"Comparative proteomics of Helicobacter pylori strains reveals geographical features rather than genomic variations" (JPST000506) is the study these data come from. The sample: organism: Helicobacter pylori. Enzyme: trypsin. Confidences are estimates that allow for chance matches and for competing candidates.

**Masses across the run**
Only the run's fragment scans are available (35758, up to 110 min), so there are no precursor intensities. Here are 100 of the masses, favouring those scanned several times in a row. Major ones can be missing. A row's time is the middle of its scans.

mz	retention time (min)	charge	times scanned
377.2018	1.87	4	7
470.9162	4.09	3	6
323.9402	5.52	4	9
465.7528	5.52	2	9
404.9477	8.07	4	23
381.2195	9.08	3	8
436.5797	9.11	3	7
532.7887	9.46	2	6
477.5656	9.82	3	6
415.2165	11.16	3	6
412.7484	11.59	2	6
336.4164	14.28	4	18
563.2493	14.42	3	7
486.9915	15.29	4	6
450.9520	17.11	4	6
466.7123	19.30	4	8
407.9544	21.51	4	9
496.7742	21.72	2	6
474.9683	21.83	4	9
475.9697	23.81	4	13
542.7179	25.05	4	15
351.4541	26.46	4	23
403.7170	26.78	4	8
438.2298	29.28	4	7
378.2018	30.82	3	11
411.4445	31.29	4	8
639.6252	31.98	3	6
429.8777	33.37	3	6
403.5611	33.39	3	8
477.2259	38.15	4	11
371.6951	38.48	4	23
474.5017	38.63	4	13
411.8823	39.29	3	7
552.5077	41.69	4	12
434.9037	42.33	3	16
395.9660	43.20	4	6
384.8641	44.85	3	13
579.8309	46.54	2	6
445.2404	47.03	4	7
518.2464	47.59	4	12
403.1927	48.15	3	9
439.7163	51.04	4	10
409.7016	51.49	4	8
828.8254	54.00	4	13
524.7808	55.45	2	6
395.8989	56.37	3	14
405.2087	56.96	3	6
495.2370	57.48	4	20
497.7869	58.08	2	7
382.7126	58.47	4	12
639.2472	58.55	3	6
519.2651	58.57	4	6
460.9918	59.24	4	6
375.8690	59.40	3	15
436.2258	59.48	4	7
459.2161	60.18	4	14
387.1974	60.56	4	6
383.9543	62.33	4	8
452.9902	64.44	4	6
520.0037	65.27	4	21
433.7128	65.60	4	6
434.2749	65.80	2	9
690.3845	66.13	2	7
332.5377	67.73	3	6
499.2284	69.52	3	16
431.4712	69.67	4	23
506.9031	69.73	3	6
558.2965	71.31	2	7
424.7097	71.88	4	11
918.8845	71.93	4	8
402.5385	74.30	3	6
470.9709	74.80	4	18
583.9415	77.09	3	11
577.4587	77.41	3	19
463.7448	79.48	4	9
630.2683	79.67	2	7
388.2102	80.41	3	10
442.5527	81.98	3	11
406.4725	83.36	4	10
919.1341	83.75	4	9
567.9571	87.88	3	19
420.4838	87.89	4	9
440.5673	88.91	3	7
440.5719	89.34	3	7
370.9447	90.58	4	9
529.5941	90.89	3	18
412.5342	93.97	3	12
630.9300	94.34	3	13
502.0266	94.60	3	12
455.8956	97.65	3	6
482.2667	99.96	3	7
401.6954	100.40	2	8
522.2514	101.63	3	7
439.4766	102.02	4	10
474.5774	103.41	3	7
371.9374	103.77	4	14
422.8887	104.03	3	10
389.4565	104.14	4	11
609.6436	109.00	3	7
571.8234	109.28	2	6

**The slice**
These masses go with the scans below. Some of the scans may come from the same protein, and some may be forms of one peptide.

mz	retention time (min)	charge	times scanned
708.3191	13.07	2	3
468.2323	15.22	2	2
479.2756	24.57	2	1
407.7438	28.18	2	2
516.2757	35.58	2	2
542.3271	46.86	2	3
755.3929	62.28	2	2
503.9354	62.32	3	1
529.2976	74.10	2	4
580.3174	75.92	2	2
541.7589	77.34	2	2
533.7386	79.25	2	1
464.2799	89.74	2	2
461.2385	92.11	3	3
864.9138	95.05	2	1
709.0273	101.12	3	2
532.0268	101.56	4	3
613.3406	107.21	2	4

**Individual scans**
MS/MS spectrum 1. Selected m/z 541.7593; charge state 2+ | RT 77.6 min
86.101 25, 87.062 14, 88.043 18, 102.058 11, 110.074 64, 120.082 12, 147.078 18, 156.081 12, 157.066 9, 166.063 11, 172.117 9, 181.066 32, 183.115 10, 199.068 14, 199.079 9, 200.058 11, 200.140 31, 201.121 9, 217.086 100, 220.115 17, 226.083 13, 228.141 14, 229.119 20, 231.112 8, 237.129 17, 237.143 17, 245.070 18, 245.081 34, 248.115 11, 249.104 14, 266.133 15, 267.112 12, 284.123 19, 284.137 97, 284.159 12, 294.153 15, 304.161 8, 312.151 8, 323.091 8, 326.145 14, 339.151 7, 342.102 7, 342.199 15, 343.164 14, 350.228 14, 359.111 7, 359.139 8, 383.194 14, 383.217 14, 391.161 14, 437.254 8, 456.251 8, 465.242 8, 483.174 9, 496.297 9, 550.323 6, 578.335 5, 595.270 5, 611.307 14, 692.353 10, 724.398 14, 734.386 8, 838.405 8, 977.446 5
Assignment: DENIDIVHQ [99%]
Protein: Outer-membrane lipoprotein carrier protein (BB413_00860, A0A2A6XGY3)
Ion assignments: 102.058 [imm(E)]; 110.074 [imm(H)]; 147.078 [y1]; 217.086 [a2]; 245.081 [b2]; 267.112 [y2-17]; 284.137 [y2]; 342.102 [b3-17]; 343.164 [internal-NID]; 456.251 [internal-NIDI]; 496.297 [y4]; 611.307 [y5]; 724.398 [y6]

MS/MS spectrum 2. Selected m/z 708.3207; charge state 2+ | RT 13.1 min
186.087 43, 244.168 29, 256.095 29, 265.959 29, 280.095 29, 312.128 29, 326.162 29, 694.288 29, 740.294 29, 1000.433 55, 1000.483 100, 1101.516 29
Assignment: NAETPPMSNTEPK [90%]
Protein: Campylobacter invasion antigen D C-terminal domain-containing protein (F7209_01195, A0ABD6HHN2)
Ion assignments: 186.087 [b2]; 244.168 [y2]; 1000.483 [y9]; 1101.516 [y10]

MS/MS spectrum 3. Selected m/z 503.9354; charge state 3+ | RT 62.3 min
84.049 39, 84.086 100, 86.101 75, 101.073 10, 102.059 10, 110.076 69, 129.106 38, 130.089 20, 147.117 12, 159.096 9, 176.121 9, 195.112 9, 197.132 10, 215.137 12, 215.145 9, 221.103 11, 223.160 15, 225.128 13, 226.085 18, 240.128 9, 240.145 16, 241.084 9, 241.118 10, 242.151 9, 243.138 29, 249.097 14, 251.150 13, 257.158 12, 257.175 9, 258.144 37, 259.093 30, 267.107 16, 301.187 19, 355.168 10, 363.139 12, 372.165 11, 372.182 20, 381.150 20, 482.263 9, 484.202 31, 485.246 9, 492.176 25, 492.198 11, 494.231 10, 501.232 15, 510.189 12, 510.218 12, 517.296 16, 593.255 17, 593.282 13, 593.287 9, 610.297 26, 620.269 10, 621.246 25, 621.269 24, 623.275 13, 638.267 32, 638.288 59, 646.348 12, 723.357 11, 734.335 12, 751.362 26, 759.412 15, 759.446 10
Assignment: KENEHIIEELQK [99%]
Protein: PorB subunit of pyruvate:flavodoxin oxidoreductase (porB, O68224)
Ion assignments: 130.089 [y1-17]; 241.118 [b2-17]; 257.158 [y2-18]; 258.144 [b2]; 355.168 [b3-17]; 363.139 [internal-NEH-18]; 372.182 [b3]; 381.150 [internal-NEH]; 484.202 [b4-17]; 494.231 [internal-NEHI]; 501.232 [b4]; 510.189 [internal-ENEH]; 517.296 [y4]; 610.297 [a5]; 620.269 [b5-18]; 621.269 [b5-17]; 638.288 [b5]; 646.348 [y5]; 734.335 [b6-17]; 751.362 [b6]; 759.412 [y6]

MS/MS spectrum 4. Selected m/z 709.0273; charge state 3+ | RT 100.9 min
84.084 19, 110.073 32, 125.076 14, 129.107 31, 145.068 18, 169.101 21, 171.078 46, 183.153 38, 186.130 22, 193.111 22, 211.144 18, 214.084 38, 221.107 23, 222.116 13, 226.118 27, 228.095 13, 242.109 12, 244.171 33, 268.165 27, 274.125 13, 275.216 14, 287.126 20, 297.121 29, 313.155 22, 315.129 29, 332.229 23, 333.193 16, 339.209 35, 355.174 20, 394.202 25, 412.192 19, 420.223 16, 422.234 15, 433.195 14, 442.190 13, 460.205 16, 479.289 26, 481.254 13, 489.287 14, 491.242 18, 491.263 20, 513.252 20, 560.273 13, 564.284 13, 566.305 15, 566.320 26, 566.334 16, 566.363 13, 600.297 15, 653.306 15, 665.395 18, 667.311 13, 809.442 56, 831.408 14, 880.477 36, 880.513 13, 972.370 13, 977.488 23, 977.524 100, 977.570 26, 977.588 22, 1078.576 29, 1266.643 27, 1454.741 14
Assignment: SGSTPLGASTSTTPAGSVSFGKK [90%]
Protein: PorB subunit of pyruvate:flavodoxin oxidoreductase (porB, O68224)
Ion assignments: 214.084 [b3-18]; 226.118 [internal-PAG]; 268.165 [internal-PLG]; 315.129 [b4-18]; 332.229 [y3]; 333.193 [y6(2+)]; 420.223 [internal-SFGK]; 479.289 [y4]; 566.334 [y5]; 600.297 [b7]; 665.395 [y6]; 809.442 [y8]; 880.477 [y9]; 977.524 [y10]; 1078.576 [y11]; 1266.643 [y13]; 1454.741 [y15]

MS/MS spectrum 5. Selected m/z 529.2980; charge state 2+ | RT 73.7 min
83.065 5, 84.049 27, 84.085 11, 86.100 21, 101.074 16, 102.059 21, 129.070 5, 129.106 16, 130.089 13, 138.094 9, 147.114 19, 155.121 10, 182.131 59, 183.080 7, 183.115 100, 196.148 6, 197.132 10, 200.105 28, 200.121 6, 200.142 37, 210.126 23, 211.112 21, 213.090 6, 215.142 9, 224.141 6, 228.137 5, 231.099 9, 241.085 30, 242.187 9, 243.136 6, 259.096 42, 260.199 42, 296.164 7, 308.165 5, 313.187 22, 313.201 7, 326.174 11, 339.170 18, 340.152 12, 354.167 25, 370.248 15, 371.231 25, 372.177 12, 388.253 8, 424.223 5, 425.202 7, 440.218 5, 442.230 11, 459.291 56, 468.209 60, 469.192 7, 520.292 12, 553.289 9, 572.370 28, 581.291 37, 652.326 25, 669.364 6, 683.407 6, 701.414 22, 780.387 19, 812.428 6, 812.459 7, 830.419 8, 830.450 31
Assignment: QVEEIAQLK [99%]
Protein: Large ribosomal subunit protein uL11 (rplK, P66052)
Ion assignments: 147.114 [y1]; 200.142 [a2]; 210.126 [b2-18]; 211.112 [b2-17]; 228.137 [b2]; 242.187 [y2-18]; 260.199 [y2]; 313.187 [internal-IAQ]; 339.170 [b3-18]; 340.152 [b3-17]; 354.167 [internal-EEI-18]; 371.231 [y3-17]; 372.177 [internal-EEI]; 388.253 [y3]; 442.230 [internal-EIAQ]; 459.291 [y4]; 468.209 [b4-18]; 469.192 [b4-17]; 520.292 [prec-18(2+)]; 572.370 [y5]; 581.291 [b5-18]; 652.326 [b6-18]; 683.407 [y6-18]; 701.414 [y6]; 780.387 [b7-18]; 812.459 [y7-18]; 830.450 [y7]

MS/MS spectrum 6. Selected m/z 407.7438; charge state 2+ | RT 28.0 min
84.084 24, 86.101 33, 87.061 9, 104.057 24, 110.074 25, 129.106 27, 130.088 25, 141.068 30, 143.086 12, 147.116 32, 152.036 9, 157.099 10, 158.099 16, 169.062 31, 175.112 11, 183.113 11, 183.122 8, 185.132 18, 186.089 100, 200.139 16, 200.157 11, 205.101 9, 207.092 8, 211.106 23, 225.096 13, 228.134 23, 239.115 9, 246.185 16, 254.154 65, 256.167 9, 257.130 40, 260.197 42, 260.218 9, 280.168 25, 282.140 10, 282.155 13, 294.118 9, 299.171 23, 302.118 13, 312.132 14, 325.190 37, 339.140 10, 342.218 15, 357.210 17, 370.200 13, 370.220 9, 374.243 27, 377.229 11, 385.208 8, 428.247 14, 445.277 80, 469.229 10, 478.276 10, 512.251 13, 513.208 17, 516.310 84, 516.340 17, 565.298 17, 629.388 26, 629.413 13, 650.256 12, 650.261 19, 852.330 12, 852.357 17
Assignment: ANLAANLK [99%]
Protein: LPP20 lipoprotein (lpp20, P0A0V0)
Ion assignments: 130.088 [y1-17]; 147.116 [y1]; 169.062 [b2-17]; 186.089 [b2]; 256.167 [internal-LAA]; 260.197 [y2]; 282.140 [b3-17]; 299.171 [b3]; 357.210 [y3-17]; 374.243 [y3]; 428.247 [y4-17]; 445.277 [y4]; 516.310 [y5]; 629.388 [y6]

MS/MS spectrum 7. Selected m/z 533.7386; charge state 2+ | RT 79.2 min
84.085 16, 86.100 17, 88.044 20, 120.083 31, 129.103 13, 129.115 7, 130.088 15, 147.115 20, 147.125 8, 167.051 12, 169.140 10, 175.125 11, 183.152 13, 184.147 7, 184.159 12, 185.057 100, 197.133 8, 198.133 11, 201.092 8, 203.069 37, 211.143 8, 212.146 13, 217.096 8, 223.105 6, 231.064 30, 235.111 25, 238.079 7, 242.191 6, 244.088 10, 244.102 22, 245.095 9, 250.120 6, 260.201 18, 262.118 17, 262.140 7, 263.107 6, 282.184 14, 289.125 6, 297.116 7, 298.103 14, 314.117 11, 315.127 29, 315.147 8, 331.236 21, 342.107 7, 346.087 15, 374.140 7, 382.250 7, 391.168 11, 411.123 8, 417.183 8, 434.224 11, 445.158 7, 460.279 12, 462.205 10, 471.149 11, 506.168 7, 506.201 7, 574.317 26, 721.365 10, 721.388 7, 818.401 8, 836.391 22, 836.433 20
Assignment: DDDFNEALK [99%]
Protein: Threonine synthase (thrC, O24924)
Ion assignments: 120.083 [imm(F)]; 129.103 [y1-18]; 130.088 [y1-17]; 147.115 [y1]; 203.069 [a2]; 231.064 [b2]; 260.201 [y2]; 331.236 [y3]; 346.087 [b3]; 460.279 [y4]; 574.317 [y5]; 721.388 [y6]; 818.401 [y7-18]

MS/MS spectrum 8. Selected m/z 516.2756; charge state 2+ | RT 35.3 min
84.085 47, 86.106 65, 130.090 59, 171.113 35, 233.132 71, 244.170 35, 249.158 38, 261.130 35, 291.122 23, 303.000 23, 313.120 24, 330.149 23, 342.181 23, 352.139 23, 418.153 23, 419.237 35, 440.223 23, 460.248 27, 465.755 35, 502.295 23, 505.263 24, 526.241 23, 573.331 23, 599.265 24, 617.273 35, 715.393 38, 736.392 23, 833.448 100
Assignment: TPPYLQNAK [99%]
Protein: Campylobacter invasion antigen D C-terminal domain-containing protein (F7209_01195, A0ABD6HHN2)
Ion assignments: 171.113 [a2]; 460.248 [y4]; 465.755 [y8(2+)]; 573.331 [y5]; 736.392 [y6]; 833.448 [y7]

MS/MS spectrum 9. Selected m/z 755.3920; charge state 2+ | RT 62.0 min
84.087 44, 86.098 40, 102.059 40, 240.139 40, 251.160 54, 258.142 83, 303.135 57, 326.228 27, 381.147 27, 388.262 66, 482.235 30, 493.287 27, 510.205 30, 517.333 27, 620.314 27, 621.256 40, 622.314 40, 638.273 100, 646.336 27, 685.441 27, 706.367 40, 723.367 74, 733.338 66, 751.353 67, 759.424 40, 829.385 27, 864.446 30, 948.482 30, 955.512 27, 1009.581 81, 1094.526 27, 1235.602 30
The same neutral mass as scan 3, in a different charge state and at about the same time. The peaks in common include that scan's b2, b5, b6, y5 and y6.
Assignment: KENEHIIEELQK [99%]
Protein: PorB subunit of pyruvate:flavodoxin oxidoreductase (porB, O68224)
Ion assignments: 86.098 [imm(L/I)]; 240.139 [b2-18]; 258.142 [b2]; 381.147 [internal-NEH]; 388.262 [y3]; 621.256 [b5-17]; 638.273 [b5]; 646.336 [y5]; 751.353 [b6]; 759.424 [y6]; 864.446 [b7]; 1009.581 [y8]; 1235.602 [b10]

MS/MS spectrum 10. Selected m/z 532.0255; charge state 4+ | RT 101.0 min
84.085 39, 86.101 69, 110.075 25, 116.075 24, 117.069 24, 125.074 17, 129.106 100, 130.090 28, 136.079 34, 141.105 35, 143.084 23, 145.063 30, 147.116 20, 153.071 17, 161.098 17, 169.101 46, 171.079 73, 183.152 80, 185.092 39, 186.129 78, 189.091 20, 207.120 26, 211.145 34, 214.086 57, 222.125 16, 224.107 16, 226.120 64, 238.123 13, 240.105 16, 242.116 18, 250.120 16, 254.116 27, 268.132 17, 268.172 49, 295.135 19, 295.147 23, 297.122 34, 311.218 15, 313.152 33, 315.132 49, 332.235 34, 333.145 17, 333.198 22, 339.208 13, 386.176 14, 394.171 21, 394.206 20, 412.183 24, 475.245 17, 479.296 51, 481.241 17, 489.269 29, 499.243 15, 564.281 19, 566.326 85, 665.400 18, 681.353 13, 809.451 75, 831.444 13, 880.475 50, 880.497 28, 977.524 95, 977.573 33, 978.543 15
Same neutral mass as scan 4, in a different charge state and at about the same time. Recurring here: that scan's y3, y4, y5, y6, y6(2+), y8, y9 and y10.
Assignment: SGSTPLGASTSTTPAGSVSFGKK [90%]
Protein: PorB subunit of pyruvate:flavodoxin oxidoreductase (porB, O68224)
Ion assignments: 145.063 [b2]; 147.116 [y1]; 214.086 [b3-18]; 226.120 [internal-PAG]; 313.152 [internal-PAGS]; 315.132 [b4-18]; 332.235 [y3]; 333.145 [b4]; 333.198 [y6(2+)]; 412.183 [b5-18]; 479.296 [y4]; 489.269 [y10(2+)]; 566.326 [y5]; 665.400 [y6]; 809.451 [y8]; 880.497 [y9]; 977.524 [y10]

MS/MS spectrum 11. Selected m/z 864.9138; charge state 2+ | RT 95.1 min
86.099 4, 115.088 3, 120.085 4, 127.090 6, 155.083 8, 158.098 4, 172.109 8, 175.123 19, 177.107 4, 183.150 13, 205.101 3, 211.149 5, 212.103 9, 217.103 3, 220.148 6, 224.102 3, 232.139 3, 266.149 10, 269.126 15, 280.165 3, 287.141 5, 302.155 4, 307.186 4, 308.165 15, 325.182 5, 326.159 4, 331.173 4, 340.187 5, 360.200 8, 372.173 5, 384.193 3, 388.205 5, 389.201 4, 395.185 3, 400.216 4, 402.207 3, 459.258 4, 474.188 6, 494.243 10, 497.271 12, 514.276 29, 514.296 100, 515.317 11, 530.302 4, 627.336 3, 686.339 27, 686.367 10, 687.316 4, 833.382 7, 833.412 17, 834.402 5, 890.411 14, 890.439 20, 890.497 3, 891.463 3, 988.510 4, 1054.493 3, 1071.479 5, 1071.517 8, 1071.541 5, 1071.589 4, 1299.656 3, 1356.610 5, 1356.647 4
Assignment: ADENLKAM(+15.99)VIC(+57.02)FSSK [60%]
Protein: Restriction endonuclease subunit R (AM496_08065, A0ABD4B3S1), if the peptide is right
Ion assignments: 86.099 [imm(L/I)]; 494.243 [y8(2+)]; 1299.656 [y11]

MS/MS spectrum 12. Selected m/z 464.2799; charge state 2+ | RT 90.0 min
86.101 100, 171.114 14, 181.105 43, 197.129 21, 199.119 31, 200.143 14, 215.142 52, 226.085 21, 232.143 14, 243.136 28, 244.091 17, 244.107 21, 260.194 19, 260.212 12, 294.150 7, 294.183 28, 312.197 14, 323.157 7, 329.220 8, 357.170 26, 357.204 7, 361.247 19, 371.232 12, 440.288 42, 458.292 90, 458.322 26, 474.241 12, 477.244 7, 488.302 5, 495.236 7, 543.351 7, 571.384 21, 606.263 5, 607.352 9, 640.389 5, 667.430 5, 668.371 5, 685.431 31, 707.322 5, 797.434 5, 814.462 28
Assignment: IENIPTIK [95%] or IENPITLK [5%]
The evidence is split between these peptides.
Protein: Nicotinate phosphoribosyltransferase (B0X64_05790, A0A2A6T1S7)
Ion assignments (best match): 215.142 [a2]; 243.136 [b2]; 260.194 [y2]; 357.170 [b3]; 361.247 [y3]; 440.288 [y4-18]; 458.292 [y4]; 571.384 [y5]; 668.371 [b6]; 685.431 [y6]; 797.434 [y7-17]; 814.462 [y7]

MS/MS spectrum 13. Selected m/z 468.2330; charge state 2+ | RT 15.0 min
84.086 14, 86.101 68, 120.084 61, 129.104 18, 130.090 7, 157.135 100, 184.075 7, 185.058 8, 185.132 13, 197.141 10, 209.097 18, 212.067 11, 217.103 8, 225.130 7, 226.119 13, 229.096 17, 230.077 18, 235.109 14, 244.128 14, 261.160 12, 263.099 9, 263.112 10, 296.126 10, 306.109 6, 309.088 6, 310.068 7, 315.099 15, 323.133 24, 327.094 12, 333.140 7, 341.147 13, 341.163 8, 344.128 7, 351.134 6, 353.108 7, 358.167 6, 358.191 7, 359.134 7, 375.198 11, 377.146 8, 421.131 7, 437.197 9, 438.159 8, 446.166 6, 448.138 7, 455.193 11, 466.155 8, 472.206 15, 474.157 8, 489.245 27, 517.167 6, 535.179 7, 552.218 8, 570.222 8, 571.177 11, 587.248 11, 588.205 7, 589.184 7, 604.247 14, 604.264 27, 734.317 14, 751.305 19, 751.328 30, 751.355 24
Assignment: AIFDNNNK [99%]
Protein: Polymer-forming cytoskeletal family protein (CV728_08170, A0A2T6VND7)
Ion assignments: 129.104 [y1-18]; 157.135 [a2]; 185.132 [b2]; 244.128 [y2-17]; 261.160 [y2]; 358.167 [y3-17]; 375.198 [y3]; 377.146 [internal-FDN]; 489.245 [y4]; 587.248 [y5-17]; 604.264 [y5]; 734.317 [y6-17]; 751.328 [y6]

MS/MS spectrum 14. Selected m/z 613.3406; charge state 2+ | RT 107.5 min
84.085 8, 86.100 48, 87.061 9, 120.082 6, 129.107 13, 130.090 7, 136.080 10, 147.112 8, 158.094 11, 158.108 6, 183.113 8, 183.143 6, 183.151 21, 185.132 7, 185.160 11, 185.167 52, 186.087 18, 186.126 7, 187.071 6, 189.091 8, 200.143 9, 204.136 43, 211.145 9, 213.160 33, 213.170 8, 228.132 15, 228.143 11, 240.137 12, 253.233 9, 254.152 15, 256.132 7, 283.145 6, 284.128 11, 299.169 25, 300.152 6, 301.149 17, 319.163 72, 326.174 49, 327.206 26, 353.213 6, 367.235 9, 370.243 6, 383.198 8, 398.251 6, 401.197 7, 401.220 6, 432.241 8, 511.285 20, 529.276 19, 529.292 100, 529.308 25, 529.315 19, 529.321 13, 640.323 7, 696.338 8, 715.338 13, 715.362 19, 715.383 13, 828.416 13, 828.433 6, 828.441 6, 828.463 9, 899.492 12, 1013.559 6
Assignment: VLNALGEPIDGK [99%]
Protein: ATP synthase subunit alpha (atpA, P55987)
Ion assignments: 147.112 [y1]; 183.151 [internal-PI-28]; 185.167 [a2]; 186.087 [internal-NA]; 187.071 [internal-GE]; 204.136 [y2]; 211.145 [internal-PI]; 213.160 [b2]; 299.169 [internal-LNA]; 301.149 [y3-18]; 319.163 [y3]; 326.174 [internal-PID]; 327.206 [b3]; 432.241 [y4]; 511.285 [y5-18]; 529.292 [y5]; 640.323 [y6-18]; 715.362 [y7]; 828.441 [y8]; 899.492 [y9]

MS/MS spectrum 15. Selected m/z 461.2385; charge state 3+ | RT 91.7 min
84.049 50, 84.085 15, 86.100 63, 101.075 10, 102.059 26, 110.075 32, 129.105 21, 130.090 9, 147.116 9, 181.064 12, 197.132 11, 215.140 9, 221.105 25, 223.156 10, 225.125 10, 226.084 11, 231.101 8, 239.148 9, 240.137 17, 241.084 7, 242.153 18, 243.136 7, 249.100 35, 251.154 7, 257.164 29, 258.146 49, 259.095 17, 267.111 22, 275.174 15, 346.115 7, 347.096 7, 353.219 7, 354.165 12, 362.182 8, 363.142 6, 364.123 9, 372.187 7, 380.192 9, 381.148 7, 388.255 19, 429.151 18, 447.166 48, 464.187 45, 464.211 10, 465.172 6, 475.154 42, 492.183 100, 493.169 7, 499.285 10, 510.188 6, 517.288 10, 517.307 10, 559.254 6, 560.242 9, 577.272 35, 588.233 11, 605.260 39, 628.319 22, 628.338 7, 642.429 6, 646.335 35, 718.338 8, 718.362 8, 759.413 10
Against scan 9, the neutral mass is about 128.08 Da lighter. The peaks in common include scan 9's y3, y5 and y6. Shifted by that mass: scan 9's b5 to 510.188 (b4 here).
Assignment: ENEHIIEELQK [98%]
Protein: PorB subunit of pyruvate:flavodoxin oxidoreductase (porB, O68224)
Ion assignments: 147.116 [y1]; 226.084 [b2-18]; 258.146 [y2-17]; 275.174 [y2]; 362.182 [internal-EHI-18]; 363.142 [internal-NEH-18]; 380.192 [internal-EHI]; 381.148 [internal-NEH]; 388.255 [y3]; 492.183 [b4-18]; 493.169 [b4-17]; 499.285 [y4-18]; 510.188 [b4]; 517.307 [y4]; 605.260 [b5-18]; 628.338 [y5-18]; 646.335 [y5]; 718.362 [b6-18]; 759.413 [y6]

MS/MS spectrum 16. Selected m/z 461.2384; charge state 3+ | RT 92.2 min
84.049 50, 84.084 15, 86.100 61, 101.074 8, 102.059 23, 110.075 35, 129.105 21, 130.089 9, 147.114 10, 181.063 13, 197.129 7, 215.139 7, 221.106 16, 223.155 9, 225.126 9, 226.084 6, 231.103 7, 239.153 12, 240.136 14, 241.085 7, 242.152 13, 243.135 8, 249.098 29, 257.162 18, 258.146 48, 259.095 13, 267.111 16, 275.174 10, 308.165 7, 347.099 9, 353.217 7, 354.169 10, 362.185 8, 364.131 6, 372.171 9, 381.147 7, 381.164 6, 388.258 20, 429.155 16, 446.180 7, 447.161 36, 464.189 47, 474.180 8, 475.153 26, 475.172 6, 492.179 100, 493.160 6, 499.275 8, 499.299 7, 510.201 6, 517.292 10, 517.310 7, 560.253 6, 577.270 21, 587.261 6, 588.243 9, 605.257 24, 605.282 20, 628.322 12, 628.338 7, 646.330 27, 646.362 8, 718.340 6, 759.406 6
Same precursor as scan 15. Recurring here: scan 15's b4, y1, y2, y3 and y5.
Assignment: ENEHIIEELQK [99%]
Protein: PorB subunit of pyruvate:flavodoxin oxidoreductase (porB, O68224)
Ion assignments: 110.075 [imm(H)]; 130.089 [y1-17]; 147.114 [y1]; 226.084 [b2-18]; 257.162 [y2-18]; 258.146 [y2-17]; 275.174 [y2]; 388.258 [y3]; 492.179 [b4-18]; 493.160 [b4-17]; 499.299 [y4-18]; 510.201 [b4]; 517.292 [y4]; 605.257 [b5-18]; 628.322 [y5-18]; 646.330 [y5]; 718.340 [b6-18]

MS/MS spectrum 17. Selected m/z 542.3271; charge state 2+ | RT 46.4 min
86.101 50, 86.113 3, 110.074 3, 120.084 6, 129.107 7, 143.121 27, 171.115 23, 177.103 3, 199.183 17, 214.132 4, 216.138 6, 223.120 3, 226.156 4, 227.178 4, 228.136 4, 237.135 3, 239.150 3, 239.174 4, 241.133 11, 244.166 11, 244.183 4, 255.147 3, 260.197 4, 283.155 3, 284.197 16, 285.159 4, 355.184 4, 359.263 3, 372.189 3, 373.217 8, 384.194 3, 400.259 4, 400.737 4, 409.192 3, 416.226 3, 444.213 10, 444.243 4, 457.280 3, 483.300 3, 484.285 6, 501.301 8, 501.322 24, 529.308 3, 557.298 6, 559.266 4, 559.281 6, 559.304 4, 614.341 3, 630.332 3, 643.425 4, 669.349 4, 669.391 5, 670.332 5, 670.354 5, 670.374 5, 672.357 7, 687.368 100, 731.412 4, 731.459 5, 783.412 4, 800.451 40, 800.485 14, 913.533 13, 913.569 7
Assignment: GILIGETRPK [99%]
Protein: Polymer-forming cytoskeletal family protein (CV728_08170, A0A2T6VND7)
Ion assignments: 171.115 [b2]; 199.183 [internal-IL-28]; 226.156 [y2-18]; 227.178 [internal-IL]; 244.166 [y2]; 284.197 [b3]; 400.259 [y3]; 400.737 [y7(2+)]; 457.280 [y8(2+)]; 483.300 [y4-18]; 484.285 [y4-17]; 501.322 [y4]; 670.354 [y6-17]; 687.368 [y6]; 800.451 [y7]; 913.533 [y8]

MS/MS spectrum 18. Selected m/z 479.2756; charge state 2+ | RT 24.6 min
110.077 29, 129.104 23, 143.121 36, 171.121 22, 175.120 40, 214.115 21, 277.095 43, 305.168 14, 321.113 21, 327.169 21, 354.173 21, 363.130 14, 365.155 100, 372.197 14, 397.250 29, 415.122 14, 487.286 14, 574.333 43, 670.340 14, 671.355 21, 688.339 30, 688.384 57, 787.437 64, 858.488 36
Assignment: VAVNSVNVR [99%]
Protein: SH3b domain-containing protein (AA973_05660, A0A1A9H9Y7)
Ion assignments: 143.121 [a2]; 175.120 [y1]; 574.333 [y5]; 671.355 [y6-17]; 688.384 [y6]; 787.437 [y7]; 858.488 [y8]

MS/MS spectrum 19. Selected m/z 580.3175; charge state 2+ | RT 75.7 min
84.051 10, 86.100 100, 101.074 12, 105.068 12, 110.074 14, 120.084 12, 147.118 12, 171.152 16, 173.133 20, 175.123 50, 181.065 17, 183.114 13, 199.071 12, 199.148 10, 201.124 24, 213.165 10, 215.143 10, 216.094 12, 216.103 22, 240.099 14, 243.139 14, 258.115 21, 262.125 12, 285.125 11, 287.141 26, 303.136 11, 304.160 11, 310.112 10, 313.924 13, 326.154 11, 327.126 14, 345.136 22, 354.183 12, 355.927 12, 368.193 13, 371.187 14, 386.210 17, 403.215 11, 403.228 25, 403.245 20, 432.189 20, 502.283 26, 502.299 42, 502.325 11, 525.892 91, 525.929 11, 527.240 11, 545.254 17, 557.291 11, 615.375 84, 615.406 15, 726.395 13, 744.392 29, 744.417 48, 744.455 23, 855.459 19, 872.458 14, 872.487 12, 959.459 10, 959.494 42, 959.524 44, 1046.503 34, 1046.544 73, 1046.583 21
Assignment: ISSQELVVER [99%]
Protein: Polymer-forming cytoskeletal family protein (CV728_08170, A0A2T6VND7)
Ion assignments: 183.114 [b2-18]; 201.124 [b2]; 304.160 [y2]; 327.126 [internal-SQE-18]; 345.136 [internal-SQE]; 386.210 [y3-17]; 403.228 [y3]; 502.299 [y4]; 527.240 [b5-18]; 545.254 [b5]; 615.375 [y5]; 744.417 [y6]; 855.459 [y7-17]; 872.487 [y7]; 959.524 [y8]; 1046.544 [y9]

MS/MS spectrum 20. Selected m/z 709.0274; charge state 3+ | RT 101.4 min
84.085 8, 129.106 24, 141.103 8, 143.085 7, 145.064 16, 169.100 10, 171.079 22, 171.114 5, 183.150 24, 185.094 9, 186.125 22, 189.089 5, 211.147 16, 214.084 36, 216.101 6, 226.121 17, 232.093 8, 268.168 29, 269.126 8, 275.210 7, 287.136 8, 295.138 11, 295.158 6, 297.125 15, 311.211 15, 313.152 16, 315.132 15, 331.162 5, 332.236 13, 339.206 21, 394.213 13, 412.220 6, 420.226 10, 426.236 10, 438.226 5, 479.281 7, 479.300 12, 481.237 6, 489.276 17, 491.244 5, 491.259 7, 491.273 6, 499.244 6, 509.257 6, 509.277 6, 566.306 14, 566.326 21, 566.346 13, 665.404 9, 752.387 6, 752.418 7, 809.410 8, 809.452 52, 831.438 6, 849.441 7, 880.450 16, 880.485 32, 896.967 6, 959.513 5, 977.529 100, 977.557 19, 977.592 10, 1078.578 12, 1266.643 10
The same precursor as scan 4. Shared peaks include scan 4's y3, y4, y5, y6, y8, y9, y10 and y11.
Assignment: SGSTPLGASTSTTPAGSVSFGKK [99%]
Protein: PorB subunit of pyruvate:flavodoxin oxidoreductase (porB, O68224)
Ion assignments: 145.064 [b2]; 171.114 [internal-LG]; 186.125 [internal-GK]; 214.084 [b3-18]; 226.121 [internal-PAG]; 232.093 [b3]; 268.168 [internal-PLG]; 275.210 [y2]; 313.152 [internal-PAGS]; 315.132 [b4-18]; 331.162 [internal-GSVS]; 332.236 [y3]; 339.206 [internal-PLGA]; 412.220 [internal-PAGSV]; 420.226 [internal-SFGK]; 426.236 [internal-PLGAS]; 479.300 [y4]; 489.276 [y10(2+)]; 566.326 [y5]; 665.404 [y6]; 752.418 [y7]; 809.452 [y8]; 880.485 [y9]; 896.967 [y19(2+)]; 959.513 [y10-18]; 977.529 [y10]; 1078.578 [y11]

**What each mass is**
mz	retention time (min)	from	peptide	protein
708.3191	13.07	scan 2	NAETPPMSNTEPK	Campylobacter invasion antigen D C-terminal domain-containing protein (A0ABD6HHN2)
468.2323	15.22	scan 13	AIFDNNNK	Polymer-forming cytoskeletal family protein (A0A2T6VND7)
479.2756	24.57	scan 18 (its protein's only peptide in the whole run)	VAVNSVNVR	SH3b domain-containing protein (A0A1A9H9Y7) (rests on one peptide)
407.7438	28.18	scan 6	ANLAANLK	lpp20
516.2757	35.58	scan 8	TPPYLQNAK	Campylobacter invasion antigen D C-terminal domain-containing protein (A0ABD6HHN2)
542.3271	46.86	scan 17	GILIGETRPK	Polymer-forming cytoskeletal family protein (A0A2T6VND7)
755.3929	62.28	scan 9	KENEHIIEELQK	porB
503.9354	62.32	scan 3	KENEHIIEELQK	porB
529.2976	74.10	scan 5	QVEEIAQLK	rplK
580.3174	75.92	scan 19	ISSQELVVER	Polymer-forming cytoskeletal family protein (A0A2T6VND7)
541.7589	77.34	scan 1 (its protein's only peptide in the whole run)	DENIDIVHQ	Outer-membrane lipoprotein carrier protein (A0A2A6XGY3) (rests on one peptide)
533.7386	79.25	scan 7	DDDFNEALK	thrC
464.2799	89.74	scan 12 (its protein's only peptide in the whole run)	IENIPTIK	Nicotinate phosphoribosyltransferase (A0A2A6T1S7) (rests on one peptide)
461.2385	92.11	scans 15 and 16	ENEHIIEELQK	porB
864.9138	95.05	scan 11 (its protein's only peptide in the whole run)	ADENLKAM(+15.99)VIC(+57.02)FSSK (uncertain)	Restriction endonuclease subunit R (A0ABD4B3S1), if the peptide is right (rests on one peptide)
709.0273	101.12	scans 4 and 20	SGSTPLGASTSTTPAGSVSFGKK	porB
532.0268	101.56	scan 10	SGSTPLGASTSTTPAGSVSFGKK	porB
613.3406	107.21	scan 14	VLNALGEPIDGK	atpA

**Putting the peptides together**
- Scans 2 and 8: 2 peptides of Campylobacter invasion antigen D C-terminal domain-containing protein (F7209_01195, A0ABD6HHN2). These scans cover residues 41-62 of its 163 residues.
- Scans 3, 4, 9, 10, 15, 16 and 20: 3 peptides of PorB subunit of pyruvate:flavodoxin oxidoreductase (porB, O68224). These scans cover residues 150-172 and 286-297 of its 328 residues.
- Scans 13, 17 and 19: 3 peptides of Polymer-forming cytoskeletal family protein (CV728_08170, A0A2T6VND7). These scans cover residues 2-9, 97-106 and 108-117 of its 136 residues.